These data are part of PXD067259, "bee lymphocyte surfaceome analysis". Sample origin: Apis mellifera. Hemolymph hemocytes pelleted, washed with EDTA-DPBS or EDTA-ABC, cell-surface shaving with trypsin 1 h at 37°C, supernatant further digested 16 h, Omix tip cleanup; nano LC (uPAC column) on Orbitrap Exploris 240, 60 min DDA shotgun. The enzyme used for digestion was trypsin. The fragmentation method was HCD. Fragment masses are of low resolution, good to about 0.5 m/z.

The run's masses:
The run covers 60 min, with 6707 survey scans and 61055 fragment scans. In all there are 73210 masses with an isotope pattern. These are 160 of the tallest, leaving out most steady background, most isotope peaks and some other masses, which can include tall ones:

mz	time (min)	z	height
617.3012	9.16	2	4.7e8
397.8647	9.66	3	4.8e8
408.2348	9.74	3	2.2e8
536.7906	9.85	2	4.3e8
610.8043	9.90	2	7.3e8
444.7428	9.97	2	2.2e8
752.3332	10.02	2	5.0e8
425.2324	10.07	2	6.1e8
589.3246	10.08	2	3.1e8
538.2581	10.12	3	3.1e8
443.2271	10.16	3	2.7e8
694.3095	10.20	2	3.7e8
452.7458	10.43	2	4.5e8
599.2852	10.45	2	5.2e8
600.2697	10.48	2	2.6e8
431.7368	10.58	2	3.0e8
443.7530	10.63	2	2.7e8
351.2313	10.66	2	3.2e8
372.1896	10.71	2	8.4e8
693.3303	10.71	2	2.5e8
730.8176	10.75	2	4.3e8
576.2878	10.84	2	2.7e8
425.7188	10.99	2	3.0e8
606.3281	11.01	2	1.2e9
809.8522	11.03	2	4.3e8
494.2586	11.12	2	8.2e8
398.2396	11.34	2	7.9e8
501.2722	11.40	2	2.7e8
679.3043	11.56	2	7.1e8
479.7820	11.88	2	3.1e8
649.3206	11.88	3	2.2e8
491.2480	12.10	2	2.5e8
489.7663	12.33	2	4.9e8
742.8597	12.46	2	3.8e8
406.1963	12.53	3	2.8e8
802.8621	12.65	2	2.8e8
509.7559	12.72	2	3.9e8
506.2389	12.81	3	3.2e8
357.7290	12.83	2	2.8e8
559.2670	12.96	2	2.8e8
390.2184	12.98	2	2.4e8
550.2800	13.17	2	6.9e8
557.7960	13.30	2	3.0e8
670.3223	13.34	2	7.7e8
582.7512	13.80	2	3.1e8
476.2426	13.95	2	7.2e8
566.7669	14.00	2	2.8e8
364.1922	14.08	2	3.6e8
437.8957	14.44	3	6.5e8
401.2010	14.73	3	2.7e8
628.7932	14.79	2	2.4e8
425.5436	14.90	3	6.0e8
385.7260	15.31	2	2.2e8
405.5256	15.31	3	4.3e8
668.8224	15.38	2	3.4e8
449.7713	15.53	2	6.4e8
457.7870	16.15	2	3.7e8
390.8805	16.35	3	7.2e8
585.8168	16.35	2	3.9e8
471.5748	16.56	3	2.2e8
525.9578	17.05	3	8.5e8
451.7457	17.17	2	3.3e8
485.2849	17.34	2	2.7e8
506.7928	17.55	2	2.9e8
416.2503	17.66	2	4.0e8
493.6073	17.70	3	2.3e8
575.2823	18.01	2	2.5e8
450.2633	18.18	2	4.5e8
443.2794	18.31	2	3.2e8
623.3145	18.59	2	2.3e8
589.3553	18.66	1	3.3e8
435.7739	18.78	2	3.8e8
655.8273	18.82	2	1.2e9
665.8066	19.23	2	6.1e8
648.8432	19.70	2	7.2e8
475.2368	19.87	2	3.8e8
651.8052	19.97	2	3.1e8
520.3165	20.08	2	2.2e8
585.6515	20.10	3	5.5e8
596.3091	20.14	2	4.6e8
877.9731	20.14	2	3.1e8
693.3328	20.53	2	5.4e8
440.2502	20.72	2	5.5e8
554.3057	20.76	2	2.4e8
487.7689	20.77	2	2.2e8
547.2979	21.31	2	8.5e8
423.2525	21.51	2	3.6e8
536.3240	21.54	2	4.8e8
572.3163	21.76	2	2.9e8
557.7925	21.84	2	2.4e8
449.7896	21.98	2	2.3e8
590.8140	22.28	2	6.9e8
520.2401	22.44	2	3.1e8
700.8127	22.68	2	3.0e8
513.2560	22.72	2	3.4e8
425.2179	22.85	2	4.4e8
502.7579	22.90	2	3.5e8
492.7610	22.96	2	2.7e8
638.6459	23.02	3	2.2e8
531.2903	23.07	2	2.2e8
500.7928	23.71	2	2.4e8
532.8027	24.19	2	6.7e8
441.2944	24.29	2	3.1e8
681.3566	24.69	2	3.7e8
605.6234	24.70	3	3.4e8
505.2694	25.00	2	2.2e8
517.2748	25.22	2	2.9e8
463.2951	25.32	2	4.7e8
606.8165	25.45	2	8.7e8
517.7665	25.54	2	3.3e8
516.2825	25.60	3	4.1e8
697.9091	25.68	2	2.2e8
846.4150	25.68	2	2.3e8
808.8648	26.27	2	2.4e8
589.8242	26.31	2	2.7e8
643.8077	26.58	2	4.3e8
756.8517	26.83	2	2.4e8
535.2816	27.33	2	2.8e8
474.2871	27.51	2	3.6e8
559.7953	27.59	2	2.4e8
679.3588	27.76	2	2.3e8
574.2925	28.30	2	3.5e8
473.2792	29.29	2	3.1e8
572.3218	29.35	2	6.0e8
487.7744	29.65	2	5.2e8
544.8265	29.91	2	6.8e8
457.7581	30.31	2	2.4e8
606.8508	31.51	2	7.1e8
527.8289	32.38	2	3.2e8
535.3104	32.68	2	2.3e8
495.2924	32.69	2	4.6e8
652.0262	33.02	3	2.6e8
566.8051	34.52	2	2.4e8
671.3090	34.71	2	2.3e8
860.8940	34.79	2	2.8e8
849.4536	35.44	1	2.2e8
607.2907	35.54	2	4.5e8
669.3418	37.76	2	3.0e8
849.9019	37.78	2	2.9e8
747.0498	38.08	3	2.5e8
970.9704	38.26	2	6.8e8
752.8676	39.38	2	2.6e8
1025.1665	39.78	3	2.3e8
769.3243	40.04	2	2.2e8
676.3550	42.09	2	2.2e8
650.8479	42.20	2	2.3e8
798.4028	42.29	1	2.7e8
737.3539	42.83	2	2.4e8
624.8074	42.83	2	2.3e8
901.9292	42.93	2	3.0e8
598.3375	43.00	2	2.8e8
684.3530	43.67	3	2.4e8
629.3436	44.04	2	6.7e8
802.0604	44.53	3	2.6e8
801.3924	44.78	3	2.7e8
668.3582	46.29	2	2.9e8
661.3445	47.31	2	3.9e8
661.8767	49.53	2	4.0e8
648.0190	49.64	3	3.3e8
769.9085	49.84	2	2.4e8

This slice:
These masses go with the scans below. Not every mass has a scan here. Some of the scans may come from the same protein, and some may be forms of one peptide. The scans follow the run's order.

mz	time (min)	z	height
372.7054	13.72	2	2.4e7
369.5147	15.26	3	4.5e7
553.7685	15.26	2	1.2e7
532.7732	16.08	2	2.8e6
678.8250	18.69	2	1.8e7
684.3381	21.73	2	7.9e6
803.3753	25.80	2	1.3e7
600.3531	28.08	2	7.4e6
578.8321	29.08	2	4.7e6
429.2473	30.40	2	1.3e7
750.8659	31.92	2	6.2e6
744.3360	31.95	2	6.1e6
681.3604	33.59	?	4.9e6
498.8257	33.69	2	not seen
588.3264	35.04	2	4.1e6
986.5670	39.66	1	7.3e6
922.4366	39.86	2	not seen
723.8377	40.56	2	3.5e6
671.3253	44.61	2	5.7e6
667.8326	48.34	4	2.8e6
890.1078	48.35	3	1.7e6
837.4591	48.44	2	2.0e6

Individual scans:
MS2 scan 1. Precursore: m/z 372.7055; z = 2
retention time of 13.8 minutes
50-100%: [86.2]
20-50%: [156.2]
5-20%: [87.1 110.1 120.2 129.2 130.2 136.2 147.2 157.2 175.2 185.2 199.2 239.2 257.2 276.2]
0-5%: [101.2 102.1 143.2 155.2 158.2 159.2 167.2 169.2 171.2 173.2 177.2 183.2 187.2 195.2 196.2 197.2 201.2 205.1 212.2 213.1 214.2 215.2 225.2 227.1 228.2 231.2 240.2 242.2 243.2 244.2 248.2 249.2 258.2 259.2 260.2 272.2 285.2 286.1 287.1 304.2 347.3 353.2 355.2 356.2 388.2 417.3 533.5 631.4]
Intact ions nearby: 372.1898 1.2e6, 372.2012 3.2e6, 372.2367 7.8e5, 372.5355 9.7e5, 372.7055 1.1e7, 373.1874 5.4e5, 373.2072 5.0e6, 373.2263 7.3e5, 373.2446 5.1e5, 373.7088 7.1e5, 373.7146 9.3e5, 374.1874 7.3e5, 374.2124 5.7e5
Candidate sequences:
1) IAGFVTH (98%)
From: Small ribosomal subunit protein eS17 (724233, A0A7M7GNT9)
Peak labels: y1 = 156.2; y2 = 257.2; imm(F) = 120.2; imm(H) = 110.1; b2 = 185.2; y2-H2O = 239.2; y3 = 356.2; b3 = 242.2; b2-H2O = 167.2; y6 = 631.4

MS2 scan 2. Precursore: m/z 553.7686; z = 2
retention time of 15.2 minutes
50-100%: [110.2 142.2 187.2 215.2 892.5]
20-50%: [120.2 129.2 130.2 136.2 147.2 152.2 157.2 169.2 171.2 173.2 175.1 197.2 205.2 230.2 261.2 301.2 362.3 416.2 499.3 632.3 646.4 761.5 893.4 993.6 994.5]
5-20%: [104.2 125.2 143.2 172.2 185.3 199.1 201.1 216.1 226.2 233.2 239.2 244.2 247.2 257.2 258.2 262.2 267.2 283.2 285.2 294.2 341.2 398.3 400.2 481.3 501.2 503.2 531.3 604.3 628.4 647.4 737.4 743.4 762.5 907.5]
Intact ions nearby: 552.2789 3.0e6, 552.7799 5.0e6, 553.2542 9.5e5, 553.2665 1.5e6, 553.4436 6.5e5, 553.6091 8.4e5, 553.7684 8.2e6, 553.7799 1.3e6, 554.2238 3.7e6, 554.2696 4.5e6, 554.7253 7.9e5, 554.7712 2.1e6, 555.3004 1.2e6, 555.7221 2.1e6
Candidate sequences:
1) LTMDFHTNK (99%)
From: Small ribosomal subunit protein eS17 (724233, A0A7M7GNT9)
Peak labels: a2 = 187.2; b2 = 215.2; imm(H) = 110.2; y7 = 892.5; y1-H2O = 129.2; y5 = 646.4; y6 = 761.5; y1 = 147.2; y3 = 362.3; y4 = 499.3; y8 = 993.6; y2 = 261.2; imm(F) = 120.2; b2-H2O = 197.2; y7+i = 893.4; y8+i = 994.5; y6+i = 762.5; y2-NH3 = 244.2; imm(M) = 104.2; y5-H2O = 628.4; y5+i = 647.4; y6-H2O = 743.4

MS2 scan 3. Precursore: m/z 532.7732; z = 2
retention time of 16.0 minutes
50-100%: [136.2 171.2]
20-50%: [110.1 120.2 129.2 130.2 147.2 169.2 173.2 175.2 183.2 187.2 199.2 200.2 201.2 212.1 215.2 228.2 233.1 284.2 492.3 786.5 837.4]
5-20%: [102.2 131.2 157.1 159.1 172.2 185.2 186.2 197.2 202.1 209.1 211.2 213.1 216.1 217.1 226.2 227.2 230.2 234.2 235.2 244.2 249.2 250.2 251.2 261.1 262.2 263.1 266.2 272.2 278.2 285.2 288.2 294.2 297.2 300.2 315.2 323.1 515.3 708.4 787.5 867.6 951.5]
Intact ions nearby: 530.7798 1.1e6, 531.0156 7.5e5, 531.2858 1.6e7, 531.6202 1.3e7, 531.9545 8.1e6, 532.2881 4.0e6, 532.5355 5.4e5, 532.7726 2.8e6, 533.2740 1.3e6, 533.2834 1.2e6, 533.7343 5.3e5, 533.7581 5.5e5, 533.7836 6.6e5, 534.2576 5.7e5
Candidate sequences:
1) LNESEAVFR (55%)
2) none of these (45%)
From: Phospholipase A-2-activating protein (LOC409219, A0A7M7GWM3), if the peptide is right
Peak labels: imm(F) = 120.2; y1 = 175.2; b2 = 228.2; y7 = 837.4; y4 = 492.3; y6 = 708.4; y8 = 951.5; b2-NH3 = 211.2; y1-H2O = 157.1

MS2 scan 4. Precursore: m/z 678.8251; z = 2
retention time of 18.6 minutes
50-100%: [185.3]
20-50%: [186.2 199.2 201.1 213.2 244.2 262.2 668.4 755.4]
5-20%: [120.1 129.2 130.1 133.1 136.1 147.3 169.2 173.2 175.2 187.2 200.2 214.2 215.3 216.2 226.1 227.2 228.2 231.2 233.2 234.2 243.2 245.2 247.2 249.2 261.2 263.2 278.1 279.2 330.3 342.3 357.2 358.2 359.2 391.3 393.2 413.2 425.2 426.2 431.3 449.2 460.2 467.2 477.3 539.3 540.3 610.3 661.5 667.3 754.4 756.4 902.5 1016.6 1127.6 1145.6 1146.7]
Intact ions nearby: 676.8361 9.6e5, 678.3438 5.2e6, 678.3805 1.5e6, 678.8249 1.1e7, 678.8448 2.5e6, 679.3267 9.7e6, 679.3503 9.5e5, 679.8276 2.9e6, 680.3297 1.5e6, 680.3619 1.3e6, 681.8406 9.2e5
Candidate sequences:
1) VLENFSGANYDK (99%)
From: Thioredoxin (409451, A0A7M7GAL3)
Peak labels: a2 = 185.3; b2 = 213.2; y2 = 262.2; y2-H2O = 244.2; imm(F) = 120.1; y7 = 754.4; y6 = 667.3; y1 = 147.3; y3 = 425.2; y1-H2O = 129.2; imm(Y) = 136.1; y4 = 539.3; b3 = 342.3; y5 = 610.3

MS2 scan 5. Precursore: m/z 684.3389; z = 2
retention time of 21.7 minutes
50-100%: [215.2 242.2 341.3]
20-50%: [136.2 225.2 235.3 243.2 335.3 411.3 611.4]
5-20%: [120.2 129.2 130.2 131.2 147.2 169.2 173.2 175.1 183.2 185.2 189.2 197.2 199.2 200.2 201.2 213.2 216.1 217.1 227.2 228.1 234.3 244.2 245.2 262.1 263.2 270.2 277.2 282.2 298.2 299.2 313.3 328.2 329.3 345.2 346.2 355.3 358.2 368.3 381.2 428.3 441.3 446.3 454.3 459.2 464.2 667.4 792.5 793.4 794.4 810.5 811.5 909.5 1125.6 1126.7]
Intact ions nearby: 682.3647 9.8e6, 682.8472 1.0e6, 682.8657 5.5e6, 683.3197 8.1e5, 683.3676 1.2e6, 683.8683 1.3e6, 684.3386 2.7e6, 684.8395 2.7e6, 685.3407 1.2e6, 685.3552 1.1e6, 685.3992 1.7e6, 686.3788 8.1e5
Candidate sequences:
1) LEDTVQAFETSK (99%)
From: Sorbitol dehydrogenase (LOC408871, A0A7M7R2V4)
Peak labels: a2 = 215.2; y3 = 335.3; y5 = 611.4; b2-H2O = 225.2; y7-NH3 = 793.4; imm(F) = 120.2; y4 = 464.2; y1-H2O = 129.2; b3 = 358.2; y2-NH3 = 217.1; y7 = 810.5; y1 = 147.2; b4-H2O = 441.3; y10 = 1125.6; y8 = 909.5; y10+i = 1126.7; y2 = 234.3; y7+i = 811.5; b4 = 459.2; y4-H2O or y8-H2O²⁺ = 446.3; y7-NH3+i = 794.4; y7-H2O = 792.5

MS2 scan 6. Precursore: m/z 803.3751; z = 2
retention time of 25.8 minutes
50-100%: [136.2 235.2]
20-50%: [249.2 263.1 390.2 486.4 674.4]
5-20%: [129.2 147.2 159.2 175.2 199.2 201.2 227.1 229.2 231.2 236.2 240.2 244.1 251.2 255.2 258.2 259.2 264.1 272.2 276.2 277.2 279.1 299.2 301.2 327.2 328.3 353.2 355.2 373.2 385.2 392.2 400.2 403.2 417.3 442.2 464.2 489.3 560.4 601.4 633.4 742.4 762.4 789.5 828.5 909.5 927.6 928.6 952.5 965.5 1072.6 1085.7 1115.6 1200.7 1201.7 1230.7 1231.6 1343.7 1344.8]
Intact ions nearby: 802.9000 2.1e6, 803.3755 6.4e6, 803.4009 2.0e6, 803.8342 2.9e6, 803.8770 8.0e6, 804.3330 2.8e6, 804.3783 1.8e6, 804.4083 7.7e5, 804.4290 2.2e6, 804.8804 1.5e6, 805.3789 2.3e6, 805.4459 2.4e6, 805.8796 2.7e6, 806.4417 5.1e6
Candidate sequences:
1) YVIDYYDGGAVNEK (99%)
From: Holocytochrome c-type synthase (408968, A0A7M7LRM9)
Peak labels: a2 = 235.2; b2 = 263.1; y7 = 674.4; y3 = 390.2; y8 = 789.5; y9 = 952.5; y4 = 489.3; y3-NH3 = 373.2; y2-NH3 = 259.2; y11 = 1230.7; y2-H2O = 258.2; y11+i = 1231.6; y1-H2O = 129.2; y1 = 147.2; y10 = 1115.6; y12 = 1343.7; y5 = 560.4; y2 = 276.2

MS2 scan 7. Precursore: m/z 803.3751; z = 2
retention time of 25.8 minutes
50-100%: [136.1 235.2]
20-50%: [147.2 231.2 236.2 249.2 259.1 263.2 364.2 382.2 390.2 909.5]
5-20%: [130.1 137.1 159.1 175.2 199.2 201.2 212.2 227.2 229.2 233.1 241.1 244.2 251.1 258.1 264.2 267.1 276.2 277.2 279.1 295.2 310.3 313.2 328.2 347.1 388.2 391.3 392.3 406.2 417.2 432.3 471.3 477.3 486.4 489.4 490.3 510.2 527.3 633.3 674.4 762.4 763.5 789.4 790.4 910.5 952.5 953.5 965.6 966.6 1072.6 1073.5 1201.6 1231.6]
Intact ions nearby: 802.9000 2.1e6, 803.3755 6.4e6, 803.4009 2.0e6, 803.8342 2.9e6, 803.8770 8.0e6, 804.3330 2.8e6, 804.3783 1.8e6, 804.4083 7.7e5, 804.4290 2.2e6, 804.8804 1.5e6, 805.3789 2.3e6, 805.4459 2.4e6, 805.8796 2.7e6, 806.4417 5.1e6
The same precursor as scan 6 and at about the same time. Recurring here: scan 6's b2, y1, y2, y3, y4, y7, y8 and y9.
Candidate sequences:
1) YVIDYYDGGAVNEK (99%)
From: Holocytochrome c-type synthase (408968, A0A7M7LRM9)
Peak labels: a2 = 235.2; b2 = 263.2; y2-NH3 = 259.1; y3 = 390.2; y1 = 147.2; y7 = 674.4; y4 = 489.4; y1-NH3 = 130.1; y2 = 276.2; y8 = 789.4; y9 = 952.5; y4-H2O = 471.3; y3+i = 391.3; y2-H2O = 258.1

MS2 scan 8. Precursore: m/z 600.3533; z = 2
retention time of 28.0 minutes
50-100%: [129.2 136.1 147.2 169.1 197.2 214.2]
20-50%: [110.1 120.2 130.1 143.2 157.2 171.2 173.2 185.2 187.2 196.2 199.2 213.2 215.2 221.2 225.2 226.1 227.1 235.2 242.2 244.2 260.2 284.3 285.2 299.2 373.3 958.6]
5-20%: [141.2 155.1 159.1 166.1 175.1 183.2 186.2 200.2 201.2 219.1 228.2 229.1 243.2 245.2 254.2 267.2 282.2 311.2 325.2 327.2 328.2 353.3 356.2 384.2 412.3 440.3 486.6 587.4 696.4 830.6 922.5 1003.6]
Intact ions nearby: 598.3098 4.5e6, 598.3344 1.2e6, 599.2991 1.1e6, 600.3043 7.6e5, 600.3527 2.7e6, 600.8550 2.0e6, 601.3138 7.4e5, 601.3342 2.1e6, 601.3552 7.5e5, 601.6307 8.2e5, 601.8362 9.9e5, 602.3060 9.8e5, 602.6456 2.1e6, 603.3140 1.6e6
Candidate sequences:
1) QLGANETLLIK (99%)
From: Sorbitol dehydrogenase (LOC408871, A0A7M7R2V4)
Peak labels: a2 = 214.2; y1 = 147.2; y1-H2O = 129.2; y2 = 260.2; b2-NH3 = 225.2; y9 = 958.6; b2 = 242.2; y3 = 373.3; b3 = 299.2; y7 = 830.6; b3-NH3 = 282.2; y5 = 587.4; b9-H2O = 922.5; b7-H2O = 696.4; b4-NH3 = 353.3

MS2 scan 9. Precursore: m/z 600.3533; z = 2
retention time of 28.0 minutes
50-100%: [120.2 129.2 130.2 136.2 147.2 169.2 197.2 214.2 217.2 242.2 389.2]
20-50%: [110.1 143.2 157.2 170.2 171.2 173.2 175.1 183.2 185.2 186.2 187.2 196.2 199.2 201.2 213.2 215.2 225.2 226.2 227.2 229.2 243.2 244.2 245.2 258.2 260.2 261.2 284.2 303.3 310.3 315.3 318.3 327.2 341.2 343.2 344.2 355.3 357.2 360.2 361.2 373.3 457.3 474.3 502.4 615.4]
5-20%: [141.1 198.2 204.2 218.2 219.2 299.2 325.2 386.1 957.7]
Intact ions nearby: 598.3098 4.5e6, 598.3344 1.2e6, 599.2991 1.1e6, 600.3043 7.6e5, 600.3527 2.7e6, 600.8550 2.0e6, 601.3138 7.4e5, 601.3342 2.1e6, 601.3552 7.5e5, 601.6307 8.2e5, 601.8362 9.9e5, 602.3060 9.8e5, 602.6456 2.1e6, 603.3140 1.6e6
Same precursor as scan 8 and at about the same time. The peaks in common include scan 8's b2, b3, y1, y2 and y3.
Candidate sequences:
1) QLGANETLLIK (85%)
2) none of these (15%)
From: Sorbitol dehydrogenase (LOC408871, A0A7M7R2V4)
Peak labels: y1 = 147.2; y1-H2O = 129.2; b2 = 242.2; a2 = 214.2; b2-NH3 = 225.2; y3-H2O = 355.3; y2 = 260.2; y3 = 373.3; b3 = 299.2

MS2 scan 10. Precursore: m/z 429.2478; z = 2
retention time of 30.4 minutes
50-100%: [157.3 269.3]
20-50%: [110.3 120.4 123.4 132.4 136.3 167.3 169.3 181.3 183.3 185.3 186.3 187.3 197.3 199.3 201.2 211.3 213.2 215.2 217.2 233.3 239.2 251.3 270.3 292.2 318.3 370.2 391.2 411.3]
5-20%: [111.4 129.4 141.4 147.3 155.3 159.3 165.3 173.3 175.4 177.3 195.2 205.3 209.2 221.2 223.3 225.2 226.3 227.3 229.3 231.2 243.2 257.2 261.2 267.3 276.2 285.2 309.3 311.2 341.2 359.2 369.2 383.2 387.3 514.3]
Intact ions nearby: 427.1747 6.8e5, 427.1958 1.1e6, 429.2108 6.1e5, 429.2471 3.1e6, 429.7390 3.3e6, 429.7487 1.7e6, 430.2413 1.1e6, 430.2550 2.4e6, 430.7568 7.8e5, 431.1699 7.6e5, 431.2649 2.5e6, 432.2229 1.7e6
Relative to scan 1, this peptide measures about 113.08 Da heavier. Recurring here: scan 1's b2. Moved by the same mass: that scan's y1 to 269.3 (y2 here), y2 to 370.2 (y3 here).
Candidate sequences:
1) IAGFVTHL (90%)
From: Small ribosomal subunit protein eS17 (724233, A0A7M7GNT9)
Peak labels: y2 = 269.3; a2 = 157.3; imm(H) = 110.3; imm(F) = 120.4; b2 = 185.3; y3 = 370.2; y1 = 132.4

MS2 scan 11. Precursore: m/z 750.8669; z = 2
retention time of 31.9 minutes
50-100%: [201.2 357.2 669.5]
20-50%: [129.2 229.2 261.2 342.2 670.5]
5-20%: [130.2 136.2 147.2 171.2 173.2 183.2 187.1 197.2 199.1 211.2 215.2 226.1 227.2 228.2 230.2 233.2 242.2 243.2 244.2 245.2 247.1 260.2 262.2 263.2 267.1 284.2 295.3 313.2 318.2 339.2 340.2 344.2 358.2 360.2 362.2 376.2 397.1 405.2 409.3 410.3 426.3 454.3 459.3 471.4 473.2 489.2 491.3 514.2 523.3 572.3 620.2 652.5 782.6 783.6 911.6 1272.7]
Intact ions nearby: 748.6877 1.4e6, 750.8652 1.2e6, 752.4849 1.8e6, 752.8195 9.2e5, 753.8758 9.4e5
Candidate sequences:
1) VEDDMEIPTNPLK (99%)
From: CDGSH iron-sulfur domain-containing protein 3, mitochondrial (102656425, A0A7M7GTL0)
Peak labels: y6 = 669.5; y3 = 357.2; a2 = 201.2; b2 = 229.2; y6+i = 670.5; y1-H2O = 129.2; y4 = 471.4; y1 = 147.2; y7 = 782.6; y2-NH3 = 243.2; y3+i = 358.2; b2-H2O = 211.2; y6-NH3 = 652.5; y4-NH3 = 454.3; b4 = 459.3; b3 = 344.2; y2-H2O = 242.2; y7+i = 783.6; y11 = 1272.7; y8 = 911.6; b5-H2O or y5 = 572.3; y3-H2O = 339.2; y2 = 260.2

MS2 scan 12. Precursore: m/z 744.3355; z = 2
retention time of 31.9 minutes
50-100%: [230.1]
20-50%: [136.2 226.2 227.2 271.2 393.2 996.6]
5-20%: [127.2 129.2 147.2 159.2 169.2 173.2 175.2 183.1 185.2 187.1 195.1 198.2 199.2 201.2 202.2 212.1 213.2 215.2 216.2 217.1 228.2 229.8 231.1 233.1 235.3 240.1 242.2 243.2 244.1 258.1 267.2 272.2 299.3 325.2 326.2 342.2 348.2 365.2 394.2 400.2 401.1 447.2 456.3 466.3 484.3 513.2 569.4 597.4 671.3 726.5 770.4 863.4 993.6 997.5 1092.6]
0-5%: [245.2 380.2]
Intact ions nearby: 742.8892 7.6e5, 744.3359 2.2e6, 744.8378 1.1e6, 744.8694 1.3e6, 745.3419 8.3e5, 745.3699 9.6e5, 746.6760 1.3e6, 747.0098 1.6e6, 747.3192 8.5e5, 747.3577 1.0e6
Candidate sequences:
1) DNYVPEVSALEHD (99%)
From: Small ribosomal subunit protein eS17 (724233, A0A7M7GNT9)
Peak labels: b2 = 230.1; b3 = 393.2; imm(Y) = 136.2; y9 = 996.6; y2 = 271.2; b2-NH3 = 213.2; b2-H2O = 212.1; y9+i = 997.5; a3 = 365.2; y3 = 400.2; y4 = 513.2; y7 = 770.4; y6 = 671.3; b3+i = 394.2

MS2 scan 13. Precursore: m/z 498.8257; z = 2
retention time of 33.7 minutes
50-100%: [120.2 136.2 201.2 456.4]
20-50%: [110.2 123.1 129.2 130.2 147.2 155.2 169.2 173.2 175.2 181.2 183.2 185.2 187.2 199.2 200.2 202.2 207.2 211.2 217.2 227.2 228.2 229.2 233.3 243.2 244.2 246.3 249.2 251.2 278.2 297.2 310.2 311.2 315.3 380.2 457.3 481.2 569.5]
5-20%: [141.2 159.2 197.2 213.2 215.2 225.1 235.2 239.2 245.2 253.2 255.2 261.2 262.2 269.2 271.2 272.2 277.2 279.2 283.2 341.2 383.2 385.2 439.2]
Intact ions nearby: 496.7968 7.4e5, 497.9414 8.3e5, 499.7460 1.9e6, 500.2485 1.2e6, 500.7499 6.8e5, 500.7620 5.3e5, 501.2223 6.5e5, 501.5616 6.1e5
Candidate sequences:
1) LSNIIPIVK (99%)
From: tRNA (guanine(37)-N1)-methyltransferase (LOC102655612, A0A7M7MP92)
Peak labels: b2 = 201.2; y4 = 456.4; y1 = 147.2; a2 = 173.2; y1-H2O = 129.2; b3 = 315.3; y2 = 246.3; y2-H2O = 228.2; y4+i = 457.3; y5 = 569.5; b3-H2O = 297.2

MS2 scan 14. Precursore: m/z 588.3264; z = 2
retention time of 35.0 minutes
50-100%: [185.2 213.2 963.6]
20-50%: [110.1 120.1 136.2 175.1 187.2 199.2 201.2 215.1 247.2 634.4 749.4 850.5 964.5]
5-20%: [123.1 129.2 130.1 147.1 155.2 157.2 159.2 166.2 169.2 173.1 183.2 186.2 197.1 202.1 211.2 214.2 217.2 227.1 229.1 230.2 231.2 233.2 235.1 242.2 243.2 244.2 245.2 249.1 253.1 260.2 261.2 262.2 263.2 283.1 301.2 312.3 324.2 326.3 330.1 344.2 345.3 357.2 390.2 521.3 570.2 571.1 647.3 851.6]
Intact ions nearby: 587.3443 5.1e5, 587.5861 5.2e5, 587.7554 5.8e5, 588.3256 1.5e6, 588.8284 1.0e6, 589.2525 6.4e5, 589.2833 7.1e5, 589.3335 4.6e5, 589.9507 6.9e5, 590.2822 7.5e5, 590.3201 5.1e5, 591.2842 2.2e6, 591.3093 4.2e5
Candidate sequences:
1) IVITDLMQSR (99%)
From: Sorbitol dehydrogenase (LOC408871, A0A7M7R2V4)
Peak labels: a2 = 185.2; b2 = 213.2; y8 = 963.6; y7 = 850.5; y6 = 749.4; y5 = 634.4; y1 = 175.1; y8+i = 964.5; y1-H2O = 157.2; y4 = 521.3; y7+i = 851.6; y2-NH3 = 245.2; y3 = 390.2; y2 = 262.2; b3 = 326.3

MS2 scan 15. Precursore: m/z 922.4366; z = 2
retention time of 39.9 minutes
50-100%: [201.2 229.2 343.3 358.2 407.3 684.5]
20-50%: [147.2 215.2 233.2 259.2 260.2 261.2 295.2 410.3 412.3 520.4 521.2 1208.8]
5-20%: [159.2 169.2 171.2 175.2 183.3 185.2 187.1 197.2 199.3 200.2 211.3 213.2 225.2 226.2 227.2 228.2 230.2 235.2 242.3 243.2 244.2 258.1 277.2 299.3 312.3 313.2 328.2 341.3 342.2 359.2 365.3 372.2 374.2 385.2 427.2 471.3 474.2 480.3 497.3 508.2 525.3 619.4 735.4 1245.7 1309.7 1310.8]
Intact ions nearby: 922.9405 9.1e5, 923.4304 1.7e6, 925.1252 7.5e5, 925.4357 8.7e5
Candidate sequences:
1) VEELSM[Oxidation]EM[Oxidation]EDVIFLK (99%)
From: Thioredoxin (409451, A0A7M7GAL3)
Peak labels: b2 = 229.2; a2 = 201.2; y3 = 407.3; b3 = 358.2; y1 = 147.2; y2 = 260.2; y4 = 520.4; y2-NH3 = 243.2; y5 = 619.4; y2-H2O = 242.3; b4 = 471.3; b3+i = 359.2

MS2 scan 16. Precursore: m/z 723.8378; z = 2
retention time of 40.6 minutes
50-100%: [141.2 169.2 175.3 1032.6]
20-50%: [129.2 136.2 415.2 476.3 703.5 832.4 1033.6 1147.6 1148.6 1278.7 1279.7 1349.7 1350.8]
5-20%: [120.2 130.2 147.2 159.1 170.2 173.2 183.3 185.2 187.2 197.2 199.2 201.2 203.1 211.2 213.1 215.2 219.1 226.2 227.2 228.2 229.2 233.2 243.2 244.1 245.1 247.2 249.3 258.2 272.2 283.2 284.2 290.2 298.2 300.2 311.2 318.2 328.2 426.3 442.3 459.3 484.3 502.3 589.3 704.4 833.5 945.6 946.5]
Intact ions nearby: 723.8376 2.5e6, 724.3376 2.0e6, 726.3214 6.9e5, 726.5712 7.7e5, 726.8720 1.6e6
Candidate sequences:
1) PAMDSLENIWDR (99%)
From: Holocytochrome c-type synthase (408968, A0A7M7LRM9)
Peak labels: b2 = 169.2; a2 = 141.2; y1 = 175.3; y8 = 1032.6; y10 = 1278.7; y9 = 1147.6; y11 = 1349.7; y10+i = 1279.7; y5 = 703.5; y6 = 832.4; b4 = 415.2; y8+i = 1033.6; y9+i = 1148.6; y11+i = 1350.8; y3 = 476.3; y7 = 945.6; imm(W) = 159.1; b3 = 300.2; y2 = 290.2; y4 = 589.3; b5 = 502.3; y3-NH3 = 459.3; y5+i = 704.4; y6+i = 833.5; y7+i = 946.5; b5-H2O = 484.3

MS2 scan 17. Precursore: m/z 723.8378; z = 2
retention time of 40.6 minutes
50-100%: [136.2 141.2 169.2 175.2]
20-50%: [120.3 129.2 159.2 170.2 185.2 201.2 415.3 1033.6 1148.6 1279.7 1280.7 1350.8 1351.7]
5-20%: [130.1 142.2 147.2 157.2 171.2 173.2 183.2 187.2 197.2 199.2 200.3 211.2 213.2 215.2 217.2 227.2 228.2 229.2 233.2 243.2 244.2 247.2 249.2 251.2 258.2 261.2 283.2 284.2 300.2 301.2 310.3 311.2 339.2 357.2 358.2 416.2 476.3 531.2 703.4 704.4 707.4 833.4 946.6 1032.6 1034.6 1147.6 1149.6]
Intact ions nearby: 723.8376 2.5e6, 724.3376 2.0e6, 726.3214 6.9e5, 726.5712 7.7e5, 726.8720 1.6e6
The same precursor as scan 16 and at about the same time. Shared peaks include scan 16's b2, b3, b4, y1, y3, y5, y8 and y9.
Candidate sequences:
1) PAMDSLENIWDR (99%)
From: Holocytochrome c-type synthase (408968, A0A7M7LRM9)
Peak labels: b2 = 169.2; a2 = 141.2; y1 = 175.2; imm(W) = 159.2; b4 = 415.3; y5 = 703.4; b3 = 300.2; y8 = 1032.6; y3 = 476.3; y9 = 1147.6; y1-H2O = 157.2

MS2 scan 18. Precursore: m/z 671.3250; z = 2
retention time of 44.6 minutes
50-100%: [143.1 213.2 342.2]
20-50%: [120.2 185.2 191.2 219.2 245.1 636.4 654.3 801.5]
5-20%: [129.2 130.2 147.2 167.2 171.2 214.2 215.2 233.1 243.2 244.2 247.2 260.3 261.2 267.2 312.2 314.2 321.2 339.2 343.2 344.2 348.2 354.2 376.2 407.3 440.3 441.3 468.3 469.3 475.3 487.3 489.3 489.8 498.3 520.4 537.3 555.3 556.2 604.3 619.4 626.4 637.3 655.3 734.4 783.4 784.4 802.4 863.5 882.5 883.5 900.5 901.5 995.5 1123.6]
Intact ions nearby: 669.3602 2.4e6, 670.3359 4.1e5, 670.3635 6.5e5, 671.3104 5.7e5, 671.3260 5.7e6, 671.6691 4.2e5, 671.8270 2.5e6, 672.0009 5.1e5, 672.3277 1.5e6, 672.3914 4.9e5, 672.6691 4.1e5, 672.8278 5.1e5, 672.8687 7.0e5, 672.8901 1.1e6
Against scan 15, the neutral mass is about 502.22 Da lighter. Recurring here: scan 15's y1, y2, y3, y4 and y5.
Candidate sequences:
1) SMEMEDVIFLK (99%)
From: Thioredoxin (409451, A0A7M7GAL3)
Peak labels: a2 = 191.2; imm(F) = 120.2; b2 = 219.2; y3 = 407.3; y1 = 147.2; b3 = 348.2; y2 = 260.3; y5 = 619.4; y4 = 520.4; y7 = 863.5; y1-NH3 = 130.2; y1-H2O = 129.2; y2-NH3 = 243.2; y9 = 1123.6; y6 = 734.4

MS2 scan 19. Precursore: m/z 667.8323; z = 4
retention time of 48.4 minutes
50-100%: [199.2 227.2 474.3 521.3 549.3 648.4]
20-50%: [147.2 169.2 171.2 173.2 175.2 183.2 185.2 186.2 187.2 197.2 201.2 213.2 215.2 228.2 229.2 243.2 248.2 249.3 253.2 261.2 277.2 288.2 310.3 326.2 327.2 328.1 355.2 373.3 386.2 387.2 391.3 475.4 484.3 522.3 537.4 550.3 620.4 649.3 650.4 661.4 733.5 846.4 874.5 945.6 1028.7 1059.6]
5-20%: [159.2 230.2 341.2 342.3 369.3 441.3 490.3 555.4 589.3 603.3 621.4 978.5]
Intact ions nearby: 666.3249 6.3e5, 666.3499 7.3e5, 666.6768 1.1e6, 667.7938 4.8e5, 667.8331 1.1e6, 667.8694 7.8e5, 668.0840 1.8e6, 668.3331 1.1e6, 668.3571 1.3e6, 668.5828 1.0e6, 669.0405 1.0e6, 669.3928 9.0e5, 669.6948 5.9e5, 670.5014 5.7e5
Candidate sequences:
1) RDNYVPEVSALEHDIIEVDPETK (99%)
From: Small ribosomal subunit protein eS17 (724233, A0A7M7GNT9)
Peak labels: b4 = 549.3; y4 = 474.3; b5 or y11²⁺ = 648.4; y2 = 248.2; a5 = 620.4; b3 = 386.2; b4+i = 550.3; b6²⁺ = 373.3; y4+i = 475.4; b7 = 874.5; a7 = 846.4; y1 = 147.2; y5 = 589.3

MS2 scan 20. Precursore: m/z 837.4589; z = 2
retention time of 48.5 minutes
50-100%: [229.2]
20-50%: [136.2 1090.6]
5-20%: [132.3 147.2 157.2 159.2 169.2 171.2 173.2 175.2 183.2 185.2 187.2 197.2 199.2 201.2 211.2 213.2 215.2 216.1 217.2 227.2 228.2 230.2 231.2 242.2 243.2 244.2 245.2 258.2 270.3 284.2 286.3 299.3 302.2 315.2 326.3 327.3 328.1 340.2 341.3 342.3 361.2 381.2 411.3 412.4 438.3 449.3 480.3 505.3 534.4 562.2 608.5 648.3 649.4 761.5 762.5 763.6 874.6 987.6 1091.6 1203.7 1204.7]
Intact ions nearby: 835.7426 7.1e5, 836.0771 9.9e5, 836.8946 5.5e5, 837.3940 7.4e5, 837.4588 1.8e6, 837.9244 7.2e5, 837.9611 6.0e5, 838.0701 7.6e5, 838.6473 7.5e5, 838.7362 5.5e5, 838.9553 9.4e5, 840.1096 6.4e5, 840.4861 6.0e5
Candidate sequences:
1) LPDHVSLAEGALLEPL (99%)
From: Sorbitol dehydrogenase (LOC408871, A0A7M7R2V4)
Peak labels: y2 = 229.2; b11 = 1090.6; b11+i = 1091.6; b5 = 562.2; b12 = 1203.7; a5 = 534.4; a2 = 183.2; b2 = 211.2; y1 = 132.3; b3 = 326.3; y3-H2O = 340.2; b12+i = 1204.7

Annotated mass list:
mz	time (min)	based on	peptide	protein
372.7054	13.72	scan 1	IAGFVTH	Small ribosomal subunit protein eS17 (A0A7M7GNT9)
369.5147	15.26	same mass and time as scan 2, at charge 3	LTMDFHTNK	Small ribosomal subunit protein eS17 (A0A7M7GNT9)
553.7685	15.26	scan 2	LTMDFHTNK	Small ribosomal subunit protein eS17 (A0A7M7GNT9)
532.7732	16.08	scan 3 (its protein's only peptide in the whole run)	LNESEAVFR (uncertain)	Phospholipase A-2-activating protein (A0A7M7GWM3), if the peptide is right (rests on one peptide)
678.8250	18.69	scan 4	VLENFSGANYDK	Thioredoxin (A0A7M7GAL3)
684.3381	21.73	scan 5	LEDTVQAFETSK	Sorbitol dehydrogenase (A0A7M7R2V4)
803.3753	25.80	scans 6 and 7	YVIDYYDGGAVNEK	Holocytochrome c-type synthase (A0A7M7LRM9)
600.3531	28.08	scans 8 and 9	QLGANETLLIK	Sorbitol dehydrogenase (A0A7M7R2V4)
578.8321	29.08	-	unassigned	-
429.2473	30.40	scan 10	IAGFVTHL	Small ribosomal subunit protein eS17 (A0A7M7GNT9)
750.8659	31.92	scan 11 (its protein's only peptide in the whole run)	VEDDMEIPTNPLK	CDGSH iron-sulfur domain-containing protein 3, mitochondrial (A0A7M7GTL0) (rests on one peptide)
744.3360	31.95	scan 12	DNYVPEVSALEHD	Small ribosomal subunit protein eS17 (A0A7M7GNT9)
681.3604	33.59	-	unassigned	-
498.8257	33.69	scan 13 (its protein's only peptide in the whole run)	LSNIIPIVK	tRNA (guanine(37)-N1)-methyltransferase (A0A7M7MP92) (rests on one peptide)
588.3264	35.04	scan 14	IVITDLMQSR	Sorbitol dehydrogenase (A0A7M7R2V4)
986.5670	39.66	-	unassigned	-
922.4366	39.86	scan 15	VEELSM[Oxidation]EM[Oxidation]EDVIFLK	Thioredoxin (A0A7M7GAL3)
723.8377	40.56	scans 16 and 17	PAMDSLENIWDR	Holocytochrome c-type synthase (A0A7M7LRM9)
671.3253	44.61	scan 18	SMEMEDVIFLK	Thioredoxin (A0A7M7GAL3)
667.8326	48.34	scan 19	RDNYVPEVSALEHDIIEVDPETK	Small ribosomal subunit protein eS17 (A0A7M7GNT9)
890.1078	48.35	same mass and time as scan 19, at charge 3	RDNYVPEVSALEHDIIEVDPETK	Small ribosomal subunit protein eS17 (A0A7M7GNT9)
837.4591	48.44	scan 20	LPDHVSLAEGALLEPL	Sorbitol dehydrogenase (A0A7M7R2V4)

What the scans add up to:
- Scans 1, 2, 10, 12 and 19: 5 peptides of Small ribosomal subunit protein eS17 (724233, A0A7M7GNT9). These scans cover residues 24-32, 50-57 and 81-103 of its 131 residues.
- Scans 4, 15 and 18: 3 peptides of Thioredoxin (409451, A0A7M7GAL3). These scans cover residues 42-56 and 85-96 of its 105 residues.
- Scans 5, 8, 9, 14 and 20: 4 peptides of Sorbitol dehydrogenase (LOC408871, A0A7M7R2V4). These scans cover residues 139-154, 196-205, 211-221 and 325-336 of its 349 residues.
- Scans 6, 7, 16 and 17: 2 peptides of Holocytochrome c-type synthase (408968, A0A7M7LRM9). These scans cover residues 215-228 and 238-249 of its 276 residues.